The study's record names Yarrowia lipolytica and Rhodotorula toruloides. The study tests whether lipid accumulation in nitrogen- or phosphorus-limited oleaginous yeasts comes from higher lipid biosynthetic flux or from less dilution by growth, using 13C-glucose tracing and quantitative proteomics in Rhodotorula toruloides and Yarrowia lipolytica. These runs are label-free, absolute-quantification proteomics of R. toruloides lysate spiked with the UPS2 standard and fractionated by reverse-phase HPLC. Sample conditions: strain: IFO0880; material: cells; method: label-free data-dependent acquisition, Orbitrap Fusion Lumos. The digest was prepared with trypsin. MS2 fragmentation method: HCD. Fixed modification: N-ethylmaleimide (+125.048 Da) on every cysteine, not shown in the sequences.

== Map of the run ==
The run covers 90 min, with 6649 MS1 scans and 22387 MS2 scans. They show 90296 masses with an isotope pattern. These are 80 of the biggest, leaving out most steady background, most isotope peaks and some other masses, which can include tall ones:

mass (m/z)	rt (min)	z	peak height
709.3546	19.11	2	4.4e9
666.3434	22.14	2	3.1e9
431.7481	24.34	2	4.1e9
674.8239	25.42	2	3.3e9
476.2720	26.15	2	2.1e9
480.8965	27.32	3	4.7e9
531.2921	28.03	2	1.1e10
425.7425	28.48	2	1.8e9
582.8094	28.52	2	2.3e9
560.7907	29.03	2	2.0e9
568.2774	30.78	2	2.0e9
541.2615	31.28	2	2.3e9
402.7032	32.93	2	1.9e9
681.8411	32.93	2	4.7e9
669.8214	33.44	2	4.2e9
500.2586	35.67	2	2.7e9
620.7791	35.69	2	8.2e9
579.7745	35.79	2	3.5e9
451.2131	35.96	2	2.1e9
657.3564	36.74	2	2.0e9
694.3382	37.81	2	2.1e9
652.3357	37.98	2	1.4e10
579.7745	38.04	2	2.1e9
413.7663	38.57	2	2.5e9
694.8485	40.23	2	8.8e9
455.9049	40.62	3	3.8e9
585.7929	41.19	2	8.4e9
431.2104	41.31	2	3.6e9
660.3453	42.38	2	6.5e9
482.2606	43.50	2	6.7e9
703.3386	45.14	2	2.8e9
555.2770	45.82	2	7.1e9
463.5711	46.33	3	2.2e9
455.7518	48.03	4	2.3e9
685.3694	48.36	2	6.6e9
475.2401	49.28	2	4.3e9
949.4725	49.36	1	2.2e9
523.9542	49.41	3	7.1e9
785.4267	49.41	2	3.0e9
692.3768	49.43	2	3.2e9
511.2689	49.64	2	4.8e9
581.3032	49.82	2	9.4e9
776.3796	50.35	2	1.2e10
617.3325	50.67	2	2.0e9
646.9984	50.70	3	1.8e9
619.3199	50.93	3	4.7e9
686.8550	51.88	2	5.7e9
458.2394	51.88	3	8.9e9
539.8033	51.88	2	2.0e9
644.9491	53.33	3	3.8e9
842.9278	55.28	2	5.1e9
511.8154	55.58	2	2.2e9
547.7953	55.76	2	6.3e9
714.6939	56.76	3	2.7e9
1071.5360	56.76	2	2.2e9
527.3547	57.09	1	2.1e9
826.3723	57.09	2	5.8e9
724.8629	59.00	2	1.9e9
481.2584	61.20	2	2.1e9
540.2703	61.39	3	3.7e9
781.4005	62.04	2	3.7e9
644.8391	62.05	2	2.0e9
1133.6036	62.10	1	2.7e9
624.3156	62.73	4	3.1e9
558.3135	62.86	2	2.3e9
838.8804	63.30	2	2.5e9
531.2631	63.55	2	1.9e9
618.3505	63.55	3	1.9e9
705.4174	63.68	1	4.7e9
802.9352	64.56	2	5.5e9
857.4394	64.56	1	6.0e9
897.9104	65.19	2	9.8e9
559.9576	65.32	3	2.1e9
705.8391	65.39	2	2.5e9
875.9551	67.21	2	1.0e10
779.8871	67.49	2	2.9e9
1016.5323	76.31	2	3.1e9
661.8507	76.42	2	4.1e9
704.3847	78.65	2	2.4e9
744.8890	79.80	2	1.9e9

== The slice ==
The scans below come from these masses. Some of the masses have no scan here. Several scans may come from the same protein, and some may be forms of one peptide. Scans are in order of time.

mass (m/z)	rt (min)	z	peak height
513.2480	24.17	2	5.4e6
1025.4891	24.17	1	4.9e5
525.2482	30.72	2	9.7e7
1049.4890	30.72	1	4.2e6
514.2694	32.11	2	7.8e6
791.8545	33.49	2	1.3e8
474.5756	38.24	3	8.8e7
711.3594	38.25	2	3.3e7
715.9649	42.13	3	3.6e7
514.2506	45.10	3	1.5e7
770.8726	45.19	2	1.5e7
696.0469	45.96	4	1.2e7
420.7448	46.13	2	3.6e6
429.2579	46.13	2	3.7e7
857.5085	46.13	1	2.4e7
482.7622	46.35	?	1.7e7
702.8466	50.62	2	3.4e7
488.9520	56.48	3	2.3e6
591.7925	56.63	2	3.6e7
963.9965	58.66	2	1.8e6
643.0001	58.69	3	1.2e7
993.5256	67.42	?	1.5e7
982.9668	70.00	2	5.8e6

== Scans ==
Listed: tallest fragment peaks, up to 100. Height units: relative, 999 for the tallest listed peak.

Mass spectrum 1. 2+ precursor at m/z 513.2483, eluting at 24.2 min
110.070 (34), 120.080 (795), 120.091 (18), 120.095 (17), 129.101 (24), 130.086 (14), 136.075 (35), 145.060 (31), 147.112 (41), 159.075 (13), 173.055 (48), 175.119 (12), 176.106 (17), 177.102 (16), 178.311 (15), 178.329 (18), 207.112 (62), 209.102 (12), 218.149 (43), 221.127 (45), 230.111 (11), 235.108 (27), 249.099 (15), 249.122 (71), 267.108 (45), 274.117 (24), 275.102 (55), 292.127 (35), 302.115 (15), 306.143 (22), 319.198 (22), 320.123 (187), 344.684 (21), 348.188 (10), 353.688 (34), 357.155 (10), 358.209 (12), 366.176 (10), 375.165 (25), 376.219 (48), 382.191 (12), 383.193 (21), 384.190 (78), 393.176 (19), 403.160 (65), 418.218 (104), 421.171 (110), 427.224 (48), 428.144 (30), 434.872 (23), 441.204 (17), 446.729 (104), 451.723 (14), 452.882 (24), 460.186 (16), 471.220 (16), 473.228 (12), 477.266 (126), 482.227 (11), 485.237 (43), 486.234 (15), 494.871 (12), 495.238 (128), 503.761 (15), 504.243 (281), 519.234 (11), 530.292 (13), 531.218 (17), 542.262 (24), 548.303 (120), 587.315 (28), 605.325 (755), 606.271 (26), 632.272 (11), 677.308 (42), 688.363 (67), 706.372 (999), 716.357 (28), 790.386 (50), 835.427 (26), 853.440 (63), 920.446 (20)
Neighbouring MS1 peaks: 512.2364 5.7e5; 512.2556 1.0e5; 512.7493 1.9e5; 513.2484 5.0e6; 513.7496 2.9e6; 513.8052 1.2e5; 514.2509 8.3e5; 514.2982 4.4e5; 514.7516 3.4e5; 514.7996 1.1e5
Potential peptides: {"DGFTGATGTAK": 0.99}
Identified fragments: 120.080 (immonium F); 129.101 (y1-H2O); 130.086 (y1-NH3); 145.060 (a2); 147.112 (y1); 159.075 (TG internal); 173.055 (b2); 218.149 (y2); 221.127 (FT-CO internal); 230.111 (TGA internal); 249.122 (FT internal); 292.127 (a3); 302.115 (b3-H2O); 306.143 (GFT internal); 319.198 (y3); 320.123 (b3); 344.684 (y8-H2O++); 353.688 (y8++); 358.209 (y4-H2O); 376.219 (y4); 393.176 (a4); 403.160 (b4-H2O); 418.218 (y9-H2O++); 421.171 (b4); 427.224 (y9++); 446.729 (y10-H2O++); 460.186 (b5-H2O); 477.266 (y5); 504.243 (parent-H2O++); 530.292 (y6-H2O); 531.218 (b6-H2O); 548.303 (y6); 587.315 (y7-H2O); 605.325 (y7); 632.272 (b7-H2O); 688.363 (y8-H2O); 706.372 (y8); 835.427 (y9-H2O); 853.440 (y9)

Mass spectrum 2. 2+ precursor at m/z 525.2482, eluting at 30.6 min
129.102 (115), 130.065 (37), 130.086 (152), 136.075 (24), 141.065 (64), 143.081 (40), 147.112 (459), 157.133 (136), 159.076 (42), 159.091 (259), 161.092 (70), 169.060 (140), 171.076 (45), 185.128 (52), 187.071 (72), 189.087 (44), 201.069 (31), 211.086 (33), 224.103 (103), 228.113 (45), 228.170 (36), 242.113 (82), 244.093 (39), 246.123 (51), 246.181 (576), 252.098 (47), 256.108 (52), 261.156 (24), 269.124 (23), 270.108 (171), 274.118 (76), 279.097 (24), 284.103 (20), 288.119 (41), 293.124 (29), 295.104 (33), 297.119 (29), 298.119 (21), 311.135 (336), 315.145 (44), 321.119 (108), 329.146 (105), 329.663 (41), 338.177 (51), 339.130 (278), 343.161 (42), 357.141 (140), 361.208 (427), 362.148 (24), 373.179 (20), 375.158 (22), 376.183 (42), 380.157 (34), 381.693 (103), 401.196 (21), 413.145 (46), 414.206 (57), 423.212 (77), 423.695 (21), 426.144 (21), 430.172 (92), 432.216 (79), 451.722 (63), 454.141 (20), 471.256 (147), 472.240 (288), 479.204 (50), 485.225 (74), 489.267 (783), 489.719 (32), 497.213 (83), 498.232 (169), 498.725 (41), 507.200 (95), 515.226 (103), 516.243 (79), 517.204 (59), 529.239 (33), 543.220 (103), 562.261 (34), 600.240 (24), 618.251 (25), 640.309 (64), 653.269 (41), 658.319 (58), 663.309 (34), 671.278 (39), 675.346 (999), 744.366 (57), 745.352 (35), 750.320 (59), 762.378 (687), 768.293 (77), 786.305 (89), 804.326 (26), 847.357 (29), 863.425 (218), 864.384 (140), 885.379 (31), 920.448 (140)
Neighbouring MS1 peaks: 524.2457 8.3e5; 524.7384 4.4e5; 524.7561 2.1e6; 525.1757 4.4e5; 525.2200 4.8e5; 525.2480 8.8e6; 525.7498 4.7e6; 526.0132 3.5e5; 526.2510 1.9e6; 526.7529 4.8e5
Potential peptides: {"EGTSWQDVK": 0.99}
Identified fragments: 129.102 (y1-H2O); 130.086 (y1-NH3); 147.112 (y1); 159.076 (a2); 159.091 (immonium W); 161.092 (TS-CO internal); 169.060 (b2-H2O); 171.076 (TS-H2O internal); 187.071 (b2); 189.087 (TS internal); 228.170 (y2-H2O); 244.093 (QD internal); 246.123 (SW-CO internal); 246.181 (y2); 256.108 (SW-H2O internal); 270.108 (b3-H2O); 274.118 (SW internal); 288.119 (b3); 315.145 (WQ internal); 329.663 (y5-NH3++); 338.177 (y5++); 343.161 (QDV internal); 357.141 (b4-H2O); 361.208 (y3); 373.179 (y6-NH3++); 381.693 (y6++); 423.212 (y7-H2O++); 430.172 (WQD internal); 432.216 (y7++); 451.722 (y8-H2O++); 471.256 (y4-H2O); 472.240 (y4-NH3); 489.267 (y4); 516.243 (parent-H2O++); 517.204 (SWQD internal); 529.239 (WQDV internal); 543.220 (b5-H2O); 658.319 (y5-NH3); 671.278 (b6-H2O); 675.346 (y5); 744.366 (y6-H2O); 745.352 (y6-NH3); 762.378 (y6); 786.305 (b7-H2O); 863.425 (y7); 885.379 (b8-H2O); 920.448 (y8)

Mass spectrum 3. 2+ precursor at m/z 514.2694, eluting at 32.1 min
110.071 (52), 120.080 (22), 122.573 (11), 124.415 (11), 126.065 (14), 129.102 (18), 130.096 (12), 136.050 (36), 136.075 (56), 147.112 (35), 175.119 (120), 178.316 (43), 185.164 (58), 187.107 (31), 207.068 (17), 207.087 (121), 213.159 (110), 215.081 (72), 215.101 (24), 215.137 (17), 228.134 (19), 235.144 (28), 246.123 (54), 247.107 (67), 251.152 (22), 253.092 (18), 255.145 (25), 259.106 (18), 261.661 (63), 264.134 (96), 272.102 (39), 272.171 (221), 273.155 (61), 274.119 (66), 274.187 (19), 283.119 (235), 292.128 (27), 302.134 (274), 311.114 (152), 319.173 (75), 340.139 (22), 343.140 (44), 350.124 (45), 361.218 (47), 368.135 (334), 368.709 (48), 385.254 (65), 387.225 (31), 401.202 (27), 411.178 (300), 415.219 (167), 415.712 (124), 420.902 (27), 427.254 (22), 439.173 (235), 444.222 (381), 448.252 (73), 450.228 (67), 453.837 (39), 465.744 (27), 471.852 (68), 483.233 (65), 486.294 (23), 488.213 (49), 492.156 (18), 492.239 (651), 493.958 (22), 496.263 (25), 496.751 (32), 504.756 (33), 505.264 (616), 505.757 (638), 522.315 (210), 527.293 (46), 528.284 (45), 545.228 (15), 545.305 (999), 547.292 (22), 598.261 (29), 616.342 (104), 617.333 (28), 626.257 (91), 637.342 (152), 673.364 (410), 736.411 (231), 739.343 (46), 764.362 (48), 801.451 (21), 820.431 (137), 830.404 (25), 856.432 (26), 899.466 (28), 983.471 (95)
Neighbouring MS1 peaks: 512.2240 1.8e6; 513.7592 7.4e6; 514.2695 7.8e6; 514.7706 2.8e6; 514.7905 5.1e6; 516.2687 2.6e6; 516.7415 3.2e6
Potential peptides: none found

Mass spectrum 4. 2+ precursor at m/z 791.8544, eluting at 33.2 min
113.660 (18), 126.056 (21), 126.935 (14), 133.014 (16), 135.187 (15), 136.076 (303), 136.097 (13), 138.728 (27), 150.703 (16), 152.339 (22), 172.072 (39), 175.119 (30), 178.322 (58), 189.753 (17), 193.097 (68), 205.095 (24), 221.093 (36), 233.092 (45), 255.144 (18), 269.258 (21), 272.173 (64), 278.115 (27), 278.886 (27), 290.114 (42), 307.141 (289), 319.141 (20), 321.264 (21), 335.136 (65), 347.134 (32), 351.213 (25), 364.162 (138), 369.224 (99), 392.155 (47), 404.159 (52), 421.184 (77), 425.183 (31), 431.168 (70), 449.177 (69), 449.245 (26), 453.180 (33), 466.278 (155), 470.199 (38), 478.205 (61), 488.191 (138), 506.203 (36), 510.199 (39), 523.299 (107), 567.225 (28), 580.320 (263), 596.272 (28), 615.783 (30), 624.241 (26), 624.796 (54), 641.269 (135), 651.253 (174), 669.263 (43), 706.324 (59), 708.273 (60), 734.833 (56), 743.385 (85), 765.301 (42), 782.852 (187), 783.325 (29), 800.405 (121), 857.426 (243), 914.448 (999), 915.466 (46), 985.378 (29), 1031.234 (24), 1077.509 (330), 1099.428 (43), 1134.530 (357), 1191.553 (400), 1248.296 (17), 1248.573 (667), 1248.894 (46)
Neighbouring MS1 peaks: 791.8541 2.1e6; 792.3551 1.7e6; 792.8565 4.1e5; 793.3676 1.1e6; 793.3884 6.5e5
Potential peptides: {"GGGYGGGYGGGYGGPPPR": 0.99}
Identified fragments: 136.076 (immonium Y); 172.072 (b3); 175.119 (y1); 193.097 (GY-CO internal); 221.093 (GY internal); 255.144 (y2-NH3); 272.173 (y2); 278.115 (GGY internal); 307.141 (a4); 335.136 (b4); 351.213 (y3-H2O); 364.162 (a5); 369.224 (y3); 392.155 (b5); 421.184 (a6); 431.168 (b6-H2O); 449.177 (b6); 449.245 (y4-NH3); 466.278 (y4); 478.205 (a7); 488.191 (b7-H2O); 506.203 (b7); 523.299 (y5); 580.320 (y6); 624.796 (y14++); 641.269 (a8); 651.253 (b8-H2O); 669.263 (b8); 706.324 (y15++); 708.273 (b9-H2O); 734.833 (y16++); 743.385 (y7); 765.301 (b10-H2O); 782.852 (parent-H2O++); 800.405 (y8); 857.426 (y9); 914.448 (y10); 985.378 (b12-H2O); 1077.509 (y11); 1099.428 (b14-H2O); 1134.530 (y12); 1191.553 (y13); 1248.573 (y14)

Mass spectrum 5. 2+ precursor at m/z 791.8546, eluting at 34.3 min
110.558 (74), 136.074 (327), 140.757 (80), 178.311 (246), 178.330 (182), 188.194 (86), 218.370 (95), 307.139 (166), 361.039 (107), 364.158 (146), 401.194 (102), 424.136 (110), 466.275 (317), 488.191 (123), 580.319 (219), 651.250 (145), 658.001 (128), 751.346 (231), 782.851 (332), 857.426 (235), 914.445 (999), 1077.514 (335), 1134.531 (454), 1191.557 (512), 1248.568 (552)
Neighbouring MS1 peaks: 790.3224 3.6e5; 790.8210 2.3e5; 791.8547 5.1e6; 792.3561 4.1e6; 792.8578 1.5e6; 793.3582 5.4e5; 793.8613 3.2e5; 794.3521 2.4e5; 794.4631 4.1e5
The same precursor as scan 4. The peaks in common include scan 4's y4, y6, y9, y10, y11, y12, y13 and y14.
Potential peptides: {"GGGYGGGYGGGYGGPPPR": 0.90}
Identified fragments: 136.074 (immonium Y); 466.275 (y4); 488.191 (b7-H2O); 580.319 (y6); 651.250 (b8-H2O); 782.851 (parent-H2O++); 857.426 (y9); 914.445 (y10); 1077.514 (y11); 1134.531 (y12); 1191.557 (y13); 1248.568 (y14)

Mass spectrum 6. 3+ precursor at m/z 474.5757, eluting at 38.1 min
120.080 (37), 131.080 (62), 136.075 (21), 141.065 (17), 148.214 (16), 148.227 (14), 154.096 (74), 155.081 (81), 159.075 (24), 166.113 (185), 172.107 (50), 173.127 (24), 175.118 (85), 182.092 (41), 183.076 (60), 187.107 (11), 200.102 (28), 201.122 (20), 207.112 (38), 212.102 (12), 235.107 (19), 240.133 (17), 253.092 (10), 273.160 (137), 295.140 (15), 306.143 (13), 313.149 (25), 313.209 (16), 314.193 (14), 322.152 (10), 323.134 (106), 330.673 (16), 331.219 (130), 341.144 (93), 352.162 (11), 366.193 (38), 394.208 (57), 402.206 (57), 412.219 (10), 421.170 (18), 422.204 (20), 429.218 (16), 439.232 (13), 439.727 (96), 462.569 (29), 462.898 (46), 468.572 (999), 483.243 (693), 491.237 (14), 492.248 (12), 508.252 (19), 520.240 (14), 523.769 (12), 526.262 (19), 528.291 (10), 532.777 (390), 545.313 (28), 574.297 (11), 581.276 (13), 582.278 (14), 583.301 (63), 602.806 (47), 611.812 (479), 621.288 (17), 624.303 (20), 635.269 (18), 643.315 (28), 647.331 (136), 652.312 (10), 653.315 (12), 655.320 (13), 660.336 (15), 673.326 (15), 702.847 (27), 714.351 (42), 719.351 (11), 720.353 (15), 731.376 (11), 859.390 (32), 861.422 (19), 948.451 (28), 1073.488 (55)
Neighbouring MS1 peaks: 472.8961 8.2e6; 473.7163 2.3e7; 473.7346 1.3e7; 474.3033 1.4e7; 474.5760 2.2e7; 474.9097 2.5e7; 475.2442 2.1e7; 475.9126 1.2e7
Potential peptides: {"QAGTVSFADVDRR": 0.99}
Identified fragments: 120.080 (immonium F); 131.080 (GT-CO internal); 141.065 (GT-H2O internal); 159.075 (GT internal); 166.113 (y2++); 172.107 (a2); 173.127 (TV-CO internal); 175.118 (y1); 182.092 (b2-H2O); 183.076 (b2-NH3); 187.107 (VS internal); 200.102 (b2); 201.122 (TV internal); 207.112 (SF-CO internal); 235.107 (SF internal); 273.160 (y4++); 306.143 (SFA internal); 313.209 (y2-H2O); 314.193 (y2-NH3); 330.673 (y5++); 331.219 (y2); 341.144 (b4-NH3); 366.193 (y6++); 421.170 (SFAD internal); 429.218 (y3-NH3); 439.232 (b5-H2O); 439.727 (y7++); 468.572 (parent-H2O+++); 483.243 (y8++); 523.769 (y9-H2O++); 526.262 (b6-H2O); 528.291 (y4-NH3); 532.777 (y9++); 545.313 (y4); 574.297 (y10-H2O++); 583.301 (y10++); 602.806 (y11-H2O++); 611.812 (y11++); 624.303 (b12++); 643.315 (y5-NH3); 647.331 (y12++); 660.336 (y5); 673.326 (b7-H2O); 714.351 (y6-NH3); 731.376 (y6); 859.390 (b9-H2O); 861.422 (y7-NH3); 948.451 (y8-NH3); 1073.488 (b11-H2O)

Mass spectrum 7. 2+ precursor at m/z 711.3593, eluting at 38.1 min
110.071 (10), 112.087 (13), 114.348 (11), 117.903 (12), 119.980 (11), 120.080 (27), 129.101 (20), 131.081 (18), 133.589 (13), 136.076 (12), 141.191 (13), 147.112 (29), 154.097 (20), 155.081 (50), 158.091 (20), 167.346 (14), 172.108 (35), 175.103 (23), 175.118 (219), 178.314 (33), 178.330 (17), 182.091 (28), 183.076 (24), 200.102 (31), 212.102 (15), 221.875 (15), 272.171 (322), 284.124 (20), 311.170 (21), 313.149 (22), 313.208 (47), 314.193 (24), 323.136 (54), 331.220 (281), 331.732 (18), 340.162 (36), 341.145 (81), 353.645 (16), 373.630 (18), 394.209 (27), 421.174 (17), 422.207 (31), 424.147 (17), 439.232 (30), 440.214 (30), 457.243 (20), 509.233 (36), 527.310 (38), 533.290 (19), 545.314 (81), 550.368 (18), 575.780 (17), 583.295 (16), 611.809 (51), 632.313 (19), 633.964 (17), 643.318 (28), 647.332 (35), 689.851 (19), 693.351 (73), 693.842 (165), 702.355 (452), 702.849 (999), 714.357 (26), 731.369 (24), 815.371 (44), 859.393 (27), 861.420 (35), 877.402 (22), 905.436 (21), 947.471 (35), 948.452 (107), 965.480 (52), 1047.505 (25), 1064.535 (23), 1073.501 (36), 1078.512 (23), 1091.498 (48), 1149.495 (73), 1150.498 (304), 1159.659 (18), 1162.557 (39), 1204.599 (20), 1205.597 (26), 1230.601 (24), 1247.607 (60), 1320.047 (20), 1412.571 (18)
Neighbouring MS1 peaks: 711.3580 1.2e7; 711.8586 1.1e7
The same neutral mass as scan 6, in a different charge state and at about the same time. Recurring here: scan 6's b2, y1, y2, y4, y6, y10++, y11++ and y12++.
Potential peptides: {"QAGTVSFADVDRR": 0.99}
Identified fragments: 112.087 (immonium R-NH3); 120.080 (immonium F); 158.091 (y1-NH3); 172.108 (a2); 175.118 (y1); 182.091 (b2-H2O); 183.076 (b2-NH3); 200.102 (b2); 313.208 (y2-H2O); 314.193 (y2-NH3); 331.220 (y2); 340.162 (b4-H2O); 341.145 (b4-NH3); 421.174 (SFAD internal); 439.232 (b5-H2O); 440.214 (b5-NH3); 457.243 (b5); 527.310 (y4-H2O); 545.314 (y4); 583.295 (y10++); 611.809 (y11++); 643.318 (y5-NH3); 647.332 (y12++); 702.355 (parent-H2O++); 702.849 (parent-NH3++); 714.357 (y6-NH3); 731.369 (y6); 859.393 (b9-H2O); 861.420 (y7-NH3); 877.402 (b9); 947.471 (y8-H2O); 948.452 (y8-NH3); 965.480 (y8); 1047.505 (y9-NH3); 1064.535 (y9); 1073.501 (b11-H2O); 1091.498 (b11); 1204.599 (y11-H2O); 1205.597 (y11-NH3); 1247.607 (b12)

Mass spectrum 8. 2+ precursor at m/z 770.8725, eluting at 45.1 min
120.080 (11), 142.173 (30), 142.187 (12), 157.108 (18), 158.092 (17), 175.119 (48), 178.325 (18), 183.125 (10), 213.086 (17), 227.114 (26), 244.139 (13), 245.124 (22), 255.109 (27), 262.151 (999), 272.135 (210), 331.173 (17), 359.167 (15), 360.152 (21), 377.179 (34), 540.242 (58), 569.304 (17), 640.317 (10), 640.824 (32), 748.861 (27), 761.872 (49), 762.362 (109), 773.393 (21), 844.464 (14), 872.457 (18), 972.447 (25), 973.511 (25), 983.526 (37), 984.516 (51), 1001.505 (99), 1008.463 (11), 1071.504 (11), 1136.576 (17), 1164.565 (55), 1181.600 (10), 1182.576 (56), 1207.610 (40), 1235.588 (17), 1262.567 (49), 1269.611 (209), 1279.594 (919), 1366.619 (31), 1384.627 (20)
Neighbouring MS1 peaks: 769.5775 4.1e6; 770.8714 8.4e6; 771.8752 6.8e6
Potential peptides: {"RDPTVGFVEYN[+0.9840]SR": 0.99}
Identified fragments: 120.080 (immonium F); 157.108 (y1-H2O); 158.092 (y1-NH3); 175.119 (y1); 213.086 (DP internal); 244.139 (a2); 245.124 (y2-NH3); 255.109 (b2-NH3); 262.151 (y2); 272.135 (b2); 359.167 (y3-H2O); 360.152 (y3-NH3); 377.179 (y3); 540.242 (y4); 569.304 (b5); 761.872 (parent-H2O++); 762.362 (parent-NH3++); 773.393 (b7); 844.464 (a8); 872.457 (b8); 972.447 (y8); 973.511 (a9); 1001.505 (b9); 1071.504 (y9); 1136.576 (a10); 1164.565 (b10); 1262.567 (b11-NH3); 1269.611 (y11); 1279.594 (b11); 1366.619 (b12); 1384.627 (y12)

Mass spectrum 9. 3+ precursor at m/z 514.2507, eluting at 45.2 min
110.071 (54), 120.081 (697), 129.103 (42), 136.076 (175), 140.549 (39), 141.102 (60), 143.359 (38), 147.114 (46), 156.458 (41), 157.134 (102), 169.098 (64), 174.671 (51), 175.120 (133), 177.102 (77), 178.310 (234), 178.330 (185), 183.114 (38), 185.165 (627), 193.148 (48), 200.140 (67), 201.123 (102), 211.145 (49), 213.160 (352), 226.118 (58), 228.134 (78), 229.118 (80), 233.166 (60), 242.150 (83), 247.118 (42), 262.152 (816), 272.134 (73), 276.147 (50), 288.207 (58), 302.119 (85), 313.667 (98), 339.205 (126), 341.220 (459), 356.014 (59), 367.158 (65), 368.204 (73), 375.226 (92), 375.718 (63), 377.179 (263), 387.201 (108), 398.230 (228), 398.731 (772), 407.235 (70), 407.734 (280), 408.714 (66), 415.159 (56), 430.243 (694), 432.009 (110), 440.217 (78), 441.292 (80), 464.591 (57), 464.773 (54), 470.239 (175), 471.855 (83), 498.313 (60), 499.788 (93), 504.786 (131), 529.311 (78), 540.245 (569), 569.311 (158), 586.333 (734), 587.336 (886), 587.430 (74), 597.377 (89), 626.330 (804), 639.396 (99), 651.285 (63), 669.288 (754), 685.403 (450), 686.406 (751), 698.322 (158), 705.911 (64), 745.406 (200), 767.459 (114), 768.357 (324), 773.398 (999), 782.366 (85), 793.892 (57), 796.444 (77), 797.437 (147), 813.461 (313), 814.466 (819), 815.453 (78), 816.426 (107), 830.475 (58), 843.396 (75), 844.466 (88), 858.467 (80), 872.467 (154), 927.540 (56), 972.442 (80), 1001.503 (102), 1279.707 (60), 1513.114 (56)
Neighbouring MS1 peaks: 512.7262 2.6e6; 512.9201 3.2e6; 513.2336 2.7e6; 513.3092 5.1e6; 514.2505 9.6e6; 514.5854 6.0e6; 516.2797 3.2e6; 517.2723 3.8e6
Same neutral mass as scan 8, in a different charge state and at about the same time. The peaks in common include scan 8's b7, b8, b9, y1, y2, y3, y4 and y8.
Potential peptides: {"RDPTVGFVEYN[+0.9840]SR": 0.99}
Identified fragments: 120.081 (immonium F); 136.076 (immonium Y); 175.120 (y1); 262.152 (y2); 272.134 (b2); 276.147 (b5-H2O++); 313.667 (b6++); 377.179 (y3); 387.201 (b7++); 470.239 (b4); 540.245 (y4); 569.311 (b5); 626.330 (b6); 651.285 (y5-H2O); 669.288 (y5); 745.406 (a7); 768.357 (y6); 773.398 (b7); 844.466 (a8); 872.467 (b8); 972.442 (y8); 1001.503 (b9)

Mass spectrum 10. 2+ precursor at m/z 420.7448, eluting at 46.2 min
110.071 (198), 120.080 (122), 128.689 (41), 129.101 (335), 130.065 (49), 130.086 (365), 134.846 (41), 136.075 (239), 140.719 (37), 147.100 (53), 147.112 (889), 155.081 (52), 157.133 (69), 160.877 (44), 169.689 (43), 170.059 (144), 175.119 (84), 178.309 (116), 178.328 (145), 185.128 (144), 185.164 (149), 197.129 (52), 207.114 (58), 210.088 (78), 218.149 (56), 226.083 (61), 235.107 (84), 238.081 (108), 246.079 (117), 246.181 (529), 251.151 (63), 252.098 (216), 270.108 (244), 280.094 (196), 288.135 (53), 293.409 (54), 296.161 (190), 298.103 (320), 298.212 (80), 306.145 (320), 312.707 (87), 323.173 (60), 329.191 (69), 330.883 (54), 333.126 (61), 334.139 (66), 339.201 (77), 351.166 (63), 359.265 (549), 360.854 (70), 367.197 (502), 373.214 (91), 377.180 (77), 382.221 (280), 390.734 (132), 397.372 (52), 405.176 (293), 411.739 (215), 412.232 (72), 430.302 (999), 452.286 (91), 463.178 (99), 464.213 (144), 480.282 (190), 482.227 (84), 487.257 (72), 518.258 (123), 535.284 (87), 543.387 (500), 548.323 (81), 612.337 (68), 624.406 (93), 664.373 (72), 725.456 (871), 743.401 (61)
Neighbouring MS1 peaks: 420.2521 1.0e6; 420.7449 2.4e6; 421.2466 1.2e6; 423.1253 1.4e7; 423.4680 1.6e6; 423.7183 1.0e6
Potential peptides: {"DQ[-17.0265]ALALVK": 0.65}
Identified fragments: 129.101 (y1-H2O); 130.086 (y1-NH3); 147.112 (y1); 157.133 (AL-CO internal); 185.128 (AL internal); 246.181 (y2); 270.108 (a3); 280.094 (b3-H2O); 296.161 (Q[-17.0265]AL internal); 298.103 (b3); 298.212 (LAL internal); 359.265 (y3); 367.197 (Q[-17.0265]ALA internal); 411.739 (parent-H2O++); 412.232 (parent-NH3++); 430.302 (y4); 464.213 (b5-H2O); 482.227 (b5); 543.387 (y5); 725.456 (y7)

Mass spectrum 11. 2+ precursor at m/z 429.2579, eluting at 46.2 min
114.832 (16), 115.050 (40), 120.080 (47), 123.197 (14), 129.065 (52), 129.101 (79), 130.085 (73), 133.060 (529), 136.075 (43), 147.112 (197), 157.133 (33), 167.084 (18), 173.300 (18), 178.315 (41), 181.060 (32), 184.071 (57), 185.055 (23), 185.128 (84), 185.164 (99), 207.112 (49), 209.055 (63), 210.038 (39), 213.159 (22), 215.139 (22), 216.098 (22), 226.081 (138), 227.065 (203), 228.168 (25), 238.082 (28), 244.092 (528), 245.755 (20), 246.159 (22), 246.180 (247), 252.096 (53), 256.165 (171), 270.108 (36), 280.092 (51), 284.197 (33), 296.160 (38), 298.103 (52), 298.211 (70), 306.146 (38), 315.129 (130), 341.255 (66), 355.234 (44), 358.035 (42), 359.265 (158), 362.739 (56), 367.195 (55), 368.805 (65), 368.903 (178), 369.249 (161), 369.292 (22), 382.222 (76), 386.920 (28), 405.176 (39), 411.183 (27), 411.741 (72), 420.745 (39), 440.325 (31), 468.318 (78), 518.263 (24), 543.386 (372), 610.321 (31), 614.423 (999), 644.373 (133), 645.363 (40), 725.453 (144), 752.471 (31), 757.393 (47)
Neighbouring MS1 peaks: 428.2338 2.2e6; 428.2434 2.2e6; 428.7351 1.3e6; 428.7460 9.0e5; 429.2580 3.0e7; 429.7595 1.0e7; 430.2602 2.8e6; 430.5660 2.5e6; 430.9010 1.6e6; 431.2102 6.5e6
Potential peptides: {"DQALALVK": 0.98}
Identified fragments: 129.101 (y1-H2O); 130.085 (y1-NH3); 147.112 (y1); 157.133 (AL-CO internal); 185.128 (AL internal); 185.164 (LV-CO internal); 213.159 (LV internal); 216.098 (a2); 226.081 (b2-H2O); 227.065 (b2-NH3); 244.092 (b2); 246.180 (y2); 256.165 (ALA internal); 284.197 (ALV internal); 298.103 (b3-NH3); 298.211 (LAL internal); 315.129 (b3); 341.255 (y3-H2O); 359.265 (y3); 369.249 (ALAL internal); 411.183 (b4-NH3); 420.745 (parent-NH3++); 543.386 (y5); 614.423 (y6); 725.453 (y7-NH3)

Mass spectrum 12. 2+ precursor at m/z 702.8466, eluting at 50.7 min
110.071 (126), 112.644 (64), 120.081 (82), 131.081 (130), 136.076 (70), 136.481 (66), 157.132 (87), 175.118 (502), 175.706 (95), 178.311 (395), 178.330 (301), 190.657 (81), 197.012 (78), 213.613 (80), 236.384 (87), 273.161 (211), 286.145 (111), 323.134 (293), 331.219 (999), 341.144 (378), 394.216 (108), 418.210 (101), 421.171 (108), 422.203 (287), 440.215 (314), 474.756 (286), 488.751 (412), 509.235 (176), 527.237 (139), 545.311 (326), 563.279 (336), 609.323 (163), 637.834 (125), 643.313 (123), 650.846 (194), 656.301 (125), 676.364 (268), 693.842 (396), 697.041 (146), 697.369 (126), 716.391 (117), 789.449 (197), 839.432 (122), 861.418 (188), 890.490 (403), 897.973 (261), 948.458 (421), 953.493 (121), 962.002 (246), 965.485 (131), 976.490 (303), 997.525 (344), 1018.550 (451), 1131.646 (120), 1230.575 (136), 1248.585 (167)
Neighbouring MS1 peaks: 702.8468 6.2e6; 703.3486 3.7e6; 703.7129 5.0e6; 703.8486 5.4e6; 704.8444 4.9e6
Compared with scan 7, this peptide measures about 17.03 Da lighter. The peaks in common include scan 7's y1, y2, y4 and y8. Shifted by that mass: that scan's b5 to 440.215, b12 to 1230.575.
Potential peptides: {"[-17.0265]-QAGTVSFADVDRR": 0.99}
Identified fragments: 120.081 (immonium F); 175.118 (y1); 323.134 (b4-H2O); 331.219 (y2); 341.144 (b4); 421.171 (SFAD internal); 422.203 (b5-H2O); 440.215 (b5); 509.235 (b6-H2O); 527.237 (b6); 545.311 (y4); 643.313 (y5-NH3); 656.301 (b7-H2O); 693.842 (parent-H2O++); 861.418 (y7-NH3); 948.458 (y8-NH3); 965.485 (y8); 1230.575 (b12)
Probably mixed in: LAQSDRPAHIQTLISSVDR [z=3] - 563.279 (y5); 676.364 (y6); 789.449 (y7); 839.432 (b8); 890.490 (y8); 976.490 (b9); 1018.550 (y9)

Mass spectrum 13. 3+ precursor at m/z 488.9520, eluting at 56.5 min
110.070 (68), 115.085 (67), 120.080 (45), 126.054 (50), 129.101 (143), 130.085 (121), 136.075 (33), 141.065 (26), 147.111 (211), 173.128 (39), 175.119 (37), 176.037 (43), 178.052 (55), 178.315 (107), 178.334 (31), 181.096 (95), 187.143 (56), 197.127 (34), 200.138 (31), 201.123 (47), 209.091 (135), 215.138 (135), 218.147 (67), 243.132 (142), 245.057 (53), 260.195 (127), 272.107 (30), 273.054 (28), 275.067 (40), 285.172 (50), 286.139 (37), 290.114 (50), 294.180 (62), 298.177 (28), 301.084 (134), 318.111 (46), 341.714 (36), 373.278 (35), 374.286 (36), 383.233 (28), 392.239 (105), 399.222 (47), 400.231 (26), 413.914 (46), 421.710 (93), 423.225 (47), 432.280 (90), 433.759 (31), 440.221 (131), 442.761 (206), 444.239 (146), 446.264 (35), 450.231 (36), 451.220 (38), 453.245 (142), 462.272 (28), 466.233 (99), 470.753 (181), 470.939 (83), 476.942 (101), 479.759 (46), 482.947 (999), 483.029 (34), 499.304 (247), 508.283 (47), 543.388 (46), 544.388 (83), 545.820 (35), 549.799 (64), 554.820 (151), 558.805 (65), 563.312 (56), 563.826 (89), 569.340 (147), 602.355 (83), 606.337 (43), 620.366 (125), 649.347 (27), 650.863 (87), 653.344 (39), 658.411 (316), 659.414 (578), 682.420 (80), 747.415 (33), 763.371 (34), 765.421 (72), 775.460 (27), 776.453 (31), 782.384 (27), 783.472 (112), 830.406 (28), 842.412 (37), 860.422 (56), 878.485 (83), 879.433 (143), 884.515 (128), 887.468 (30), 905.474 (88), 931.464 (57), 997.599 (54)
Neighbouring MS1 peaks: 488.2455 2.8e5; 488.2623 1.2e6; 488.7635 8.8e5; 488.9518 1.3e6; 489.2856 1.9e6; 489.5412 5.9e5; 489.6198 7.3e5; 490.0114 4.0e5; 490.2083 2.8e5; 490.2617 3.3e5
Potential peptides: {"QPLELTTLHTIAK": 0.99}
Identified fragments: 110.070 (immonium H); 129.101 (y1-H2O); 130.085 (y1-NH3); 147.111 (y1); 187.143 (LT-CO internal); 197.127 (LT-H2O internal); 200.138 (y2-H2O); 201.123 (y2-NH3); 209.091 (b2-NH3); 215.138 (LT internal); 218.147 (y2); 243.132 (LE internal); 285.172 (y5++); 341.714 (y6++); 383.233 (y7-H2O++); 392.239 (y7++); 413.914 (y11+++); 432.280 (y4); 433.759 (y8-H2O++); 442.761 (y8++); 446.264 (y12+++); 450.231 (b4-H2O); 451.220 (b4-NH3); 453.245 (TTLH internal); 482.947 (parent-H2O+++); 499.304 (y9++); 508.283 (b9-H2O++); 554.820 (y10-H2O++); 558.805 (b10-H2O++); 563.312 (b5-H2O); 563.826 (y10++); 569.340 (y5); 620.366 (y11++); 650.863 (b12-H2O++); 682.420 (y6); 783.472 (y7); 878.485 (b8-H2O); 884.515 (y8); 997.599 (y9)

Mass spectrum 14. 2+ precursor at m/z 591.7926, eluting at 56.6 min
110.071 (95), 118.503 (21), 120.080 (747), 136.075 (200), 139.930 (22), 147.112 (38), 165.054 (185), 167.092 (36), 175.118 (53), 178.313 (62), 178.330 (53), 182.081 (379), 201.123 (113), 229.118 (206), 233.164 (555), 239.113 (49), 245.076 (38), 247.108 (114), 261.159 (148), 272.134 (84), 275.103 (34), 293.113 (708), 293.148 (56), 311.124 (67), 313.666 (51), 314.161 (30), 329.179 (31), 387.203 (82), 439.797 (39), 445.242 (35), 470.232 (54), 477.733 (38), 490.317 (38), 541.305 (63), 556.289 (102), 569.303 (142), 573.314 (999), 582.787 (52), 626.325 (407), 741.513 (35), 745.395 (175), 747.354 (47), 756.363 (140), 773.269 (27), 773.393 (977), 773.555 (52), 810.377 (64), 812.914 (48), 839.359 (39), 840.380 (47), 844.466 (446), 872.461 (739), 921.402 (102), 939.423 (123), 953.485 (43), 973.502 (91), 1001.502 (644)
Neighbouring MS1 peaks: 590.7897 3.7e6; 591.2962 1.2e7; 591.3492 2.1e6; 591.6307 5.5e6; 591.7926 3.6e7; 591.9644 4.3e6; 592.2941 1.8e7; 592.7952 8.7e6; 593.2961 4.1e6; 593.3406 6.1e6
Relative to scan 9, this peptide measures about 358.16 Da lighter. The peaks in common include that scan's b4, b5, b6, b6++, b7, b7++, b8 and b9. Moved by the same mass: scan 9's y4 to 182.081 (y1 here), y5 to 311.124 (y2 here).
Potential peptides: {"RDPTVGFVEY": 0.99}
Identified fragments: 120.080 (immonium F); 136.075 (immonium Y); 182.081 (y1); 201.123 (TV internal); 229.118 (VE internal); 272.134 (b2); 293.113 (y2-H2O); 311.124 (y2); 313.666 (b6++); 387.203 (b7++); 470.232 (b4); 541.305 (a5); 569.303 (b5); 582.787 (parent-H2O++); 626.325 (b6); 745.395 (a7); 756.363 (b7-NH3); 773.393 (b7); 844.466 (a8); 872.461 (b8); 973.502 (a9); 1001.502 (b9)

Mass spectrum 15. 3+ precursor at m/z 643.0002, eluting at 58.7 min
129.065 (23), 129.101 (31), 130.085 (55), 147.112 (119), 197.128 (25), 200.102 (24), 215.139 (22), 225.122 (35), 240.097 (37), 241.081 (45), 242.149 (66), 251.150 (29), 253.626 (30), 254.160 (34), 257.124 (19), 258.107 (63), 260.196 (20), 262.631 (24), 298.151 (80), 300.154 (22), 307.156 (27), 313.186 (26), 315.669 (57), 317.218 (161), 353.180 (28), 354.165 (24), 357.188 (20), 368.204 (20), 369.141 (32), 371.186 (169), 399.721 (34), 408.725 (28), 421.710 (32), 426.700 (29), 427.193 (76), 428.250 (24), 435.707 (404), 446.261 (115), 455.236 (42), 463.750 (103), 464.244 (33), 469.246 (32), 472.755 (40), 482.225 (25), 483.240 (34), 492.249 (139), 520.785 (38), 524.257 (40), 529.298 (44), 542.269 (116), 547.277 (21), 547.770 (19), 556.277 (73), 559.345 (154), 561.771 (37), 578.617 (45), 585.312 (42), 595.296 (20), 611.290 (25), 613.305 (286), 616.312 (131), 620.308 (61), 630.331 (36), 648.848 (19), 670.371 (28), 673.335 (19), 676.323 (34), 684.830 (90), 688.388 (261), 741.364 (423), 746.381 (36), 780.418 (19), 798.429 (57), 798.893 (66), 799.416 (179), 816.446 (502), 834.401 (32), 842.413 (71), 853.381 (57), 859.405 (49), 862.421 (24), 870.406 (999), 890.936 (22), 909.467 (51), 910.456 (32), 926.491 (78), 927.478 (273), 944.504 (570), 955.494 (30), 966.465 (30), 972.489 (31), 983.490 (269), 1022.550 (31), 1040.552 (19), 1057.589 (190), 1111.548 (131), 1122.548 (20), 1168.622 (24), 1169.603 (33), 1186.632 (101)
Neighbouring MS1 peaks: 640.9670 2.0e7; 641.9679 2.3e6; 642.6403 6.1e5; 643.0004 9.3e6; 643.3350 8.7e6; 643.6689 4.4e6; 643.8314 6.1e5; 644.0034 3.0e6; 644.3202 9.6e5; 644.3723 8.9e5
Potential peptides: {"RPNSSAQELQQELEGLK": 0.99}
Identified fragments: 129.101 (y1-H2O); 130.085 (y1-NH3); 147.112 (y1); 200.102 (AQ internal); 240.097 (QE-H2O internal); 242.149 (LQ internal); 254.160 (b2); 257.124 (QQ internal); 258.107 (QE internal); 260.196 (y2); 262.631 (b5-H2O++); 298.151 (b6-H2O++); 300.154 (LEG internal); 307.156 (b6++); 317.218 (y3); 368.204 (b3); 371.186 (b7++); 399.721 (y7-H2O++); 408.725 (y7++); 426.700 (b8-H2O++); 427.193 (b8-NH3++); 428.250 (y4-H2O); 435.707 (b8++); 446.261 (y4); 455.236 (b4); 463.750 (y8-H2O++); 464.244 (y8-NH3++); 472.755 (y8++); 483.240 (b9-H2O++); 492.249 (b9++); 520.785 (y9-NH3++); 524.257 (b5-H2O); 529.298 (y9++); 542.269 (b5); 547.277 (b10-H2O++); 547.770 (b10-NH3++); 556.277 (b10++); 559.345 (y5); 585.312 (y10-NH3++); 595.296 (b6-H2O); 613.305 (b6); 620.308 (b11++); 648.848 (y11-H2O++); 670.371 (y6-H2O); 684.830 (b12++); 688.388 (y6); 741.364 (b7); 798.429 (y7-H2O); 799.416 (y7-NH3); 816.446 (y7); 834.401 (b15++); 842.413 (a8); 853.381 (b8-NH3); 870.406 (b8); 926.491 (y8-H2O); 927.478 (y8-NH3); 944.504 (y8); 955.494 (a9); 966.465 (b9-NH3); 983.490 (b9); 1040.552 (y9-NH3); 1057.589 (y9); 1111.548 (b10); 1168.622 (y10-H2O); 1169.603 (y10-NH3); 1186.632 (y10)

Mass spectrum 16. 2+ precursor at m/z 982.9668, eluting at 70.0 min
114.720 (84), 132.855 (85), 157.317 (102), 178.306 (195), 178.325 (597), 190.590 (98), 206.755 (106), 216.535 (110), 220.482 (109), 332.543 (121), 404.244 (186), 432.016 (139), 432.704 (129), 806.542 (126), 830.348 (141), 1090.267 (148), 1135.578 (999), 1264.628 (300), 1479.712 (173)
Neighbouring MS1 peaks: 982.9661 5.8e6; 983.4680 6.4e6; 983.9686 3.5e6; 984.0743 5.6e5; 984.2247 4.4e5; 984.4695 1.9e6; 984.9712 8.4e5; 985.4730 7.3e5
Potential peptides: {"DLQESQEPMFDAAVTVGK": 0.60}
Identified fragments: 404.244 (y4); 830.348 (b7); 1135.578 (y11); 1264.628 (y12); 1479.712 (y14)

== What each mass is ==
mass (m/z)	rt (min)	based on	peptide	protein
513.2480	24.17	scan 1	DGFTGATGTAK	Exocyst complex component SEC5 (A0A0K3CJY4)
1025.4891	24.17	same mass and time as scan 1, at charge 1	DGFTGATGTAK	Exocyst complex component SEC5 (A0A0K3CJY4)
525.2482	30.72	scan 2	EGTSWQDVK	BY PROTMAP: gi|472582085|gb|EMS19787.1| splicing factor, arginine/serine-rich 4 [Rhodosporidium toruloides NP11] gi|647394323|emb|CDR35552.1| RHTO0S01e01860g1_1 [Rhodosporidium toruloides] (A0A0K3CQT7)
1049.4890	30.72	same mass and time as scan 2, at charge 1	EGTSWQDVK	BY PROTMAP: gi|472582085|gb|EMS19787.1| splicing factor, arginine/serine-rich 4 [Rhodosporidium toruloides NP11] gi|647394323|emb|CDR35552.1| RHTO0S01e01860g1_1 [Rhodosporidium toruloides] (A0A0K3CQT7)
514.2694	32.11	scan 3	not assigned	-
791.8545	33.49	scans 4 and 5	GGGYGGGYGGGYGGPPPR	BY PROTMAP: gi|472582085|gb|EMS19787.1| splicing factor, arginine/serine-rich 4 [Rhodosporidium toruloides NP11] gi|647394323|emb|CDR35552.1| RHTO0S01e01860g1_1 [Rhodosporidium toruloides] (A0A0K3CQT7)
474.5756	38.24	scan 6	QAGTVSFADVDRR	BY PROTMAP: gi|472582085|gb|EMS19787.1| splicing factor, arginine/serine-rich 4 [Rhodosporidium toruloides NP11] gi|647394323|emb|CDR35552.1| RHTO0S01e01860g1_1 [Rhodosporidium toruloides] (A0A0K3CQT7)
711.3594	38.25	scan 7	QAGTVSFADVDRR	BY PROTMAP: gi|472582085|gb|EMS19787.1| splicing factor, arginine/serine-rich 4 [Rhodosporidium toruloides NP11] gi|647394323|emb|CDR35552.1| RHTO0S01e01860g1_1 [Rhodosporidium toruloides] (A0A0K3CQT7)
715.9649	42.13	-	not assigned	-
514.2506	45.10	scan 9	RDPTVGFVEYN[+0.9840]SR	BY PROTMAP: gi|472582085|gb|EMS19787.1| splicing factor, arginine/serine-rich 4 [Rhodosporidium toruloides NP11] gi|647394323|emb|CDR35552.1| RHTO0S01e01860g1_1 [Rhodosporidium toruloides] (A0A0K3CQT7)
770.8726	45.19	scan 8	RDPTVGFVEYN[+0.9840]SR	BY PROTMAP: gi|472582085|gb|EMS19787.1| splicing factor, arginine/serine-rich 4 [Rhodosporidium toruloides NP11] gi|647394323|emb|CDR35552.1| RHTO0S01e01860g1_1 [Rhodosporidium toruloides] (A0A0K3CQT7)
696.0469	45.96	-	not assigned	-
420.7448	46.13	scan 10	DQ[-17.0265]ALALVK (uncertain)	Mitochondrial escape protein 2 (A0A0K3C9K6), if the peptide is right
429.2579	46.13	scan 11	DQALALVK	Mitochondrial escape protein 2 (A0A0K3C9K6)
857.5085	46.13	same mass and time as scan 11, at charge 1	DQALALVK	Mitochondrial escape protein 2 (A0A0K3C9K6)
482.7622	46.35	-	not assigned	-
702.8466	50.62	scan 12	[-17.0265]-QAGTVSFADVDRR	BY PROTMAP: gi|472582085|gb|EMS19787.1| splicing factor, arginine/serine-rich 4 [Rhodosporidium toruloides NP11] gi|647394323|emb|CDR35552.1| RHTO0S01e01860g1_1 [Rhodosporidium toruloides] (A0A0K3CQT7)
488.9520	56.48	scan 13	QPLELTTLHTIAK	Mitochondrial escape protein 2 (A0A0K3C9K6)
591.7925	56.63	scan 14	RDPTVGFVEY	BY PROTMAP: gi|472582085|gb|EMS19787.1| splicing factor, arginine/serine-rich 4 [Rhodosporidium toruloides NP11] gi|647394323|emb|CDR35552.1| RHTO0S01e01860g1_1 [Rhodosporidium toruloides] (A0A0K3CQT7)
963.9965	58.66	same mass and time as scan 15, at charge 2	RPNSSAQELQQELEGLK	Exocyst complex component SEC5 (A0A0K3CJY4)
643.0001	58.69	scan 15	RPNSSAQELQQELEGLK	Exocyst complex component SEC5 (A0A0K3CJY4)
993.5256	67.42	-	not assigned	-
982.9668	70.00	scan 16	DLQESQEPMFDAAVTVGK (uncertain)	argininosuccinate lyase (A0A0K3CRK9), if the peptide is right

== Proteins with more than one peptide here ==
- Scans 1 and 15: 2 peptides of Exocyst complex component SEC5 (FGENESH: predicted gene_9.179, A0A0K3CJY4). These scans cover residues 122-132 and 954-970 of its 1025 residues.
- Scans 2, 4, 5, 6, 7, 8, 9, 12 and 14: 5 peptides of BY PROTMAP: gi|472582085|gb|EMS19787.1| splicing factor, arginine/serine-rich 4 [Rhodosporidium toruloides NP11] gi|647394323|emb|CDR35552.1| RHTO0S01e01860g1_1 [Rhodosporidium toruloides] (FGENESH: predicted gene_10.269, A0A0K3CQT7). These scans cover residues 91-108, 131-139 and 144-168 of its 283 residues.
- Scans 11 and 13: 2 peptides of Mitochondrial escape protein 2 (FGENESH: predicted gene_4.71, A0A0K3C9K6). These scans cover residues 1006-1018 and 2124-2131 of its 2286 residues. Scan 10 may belong here too.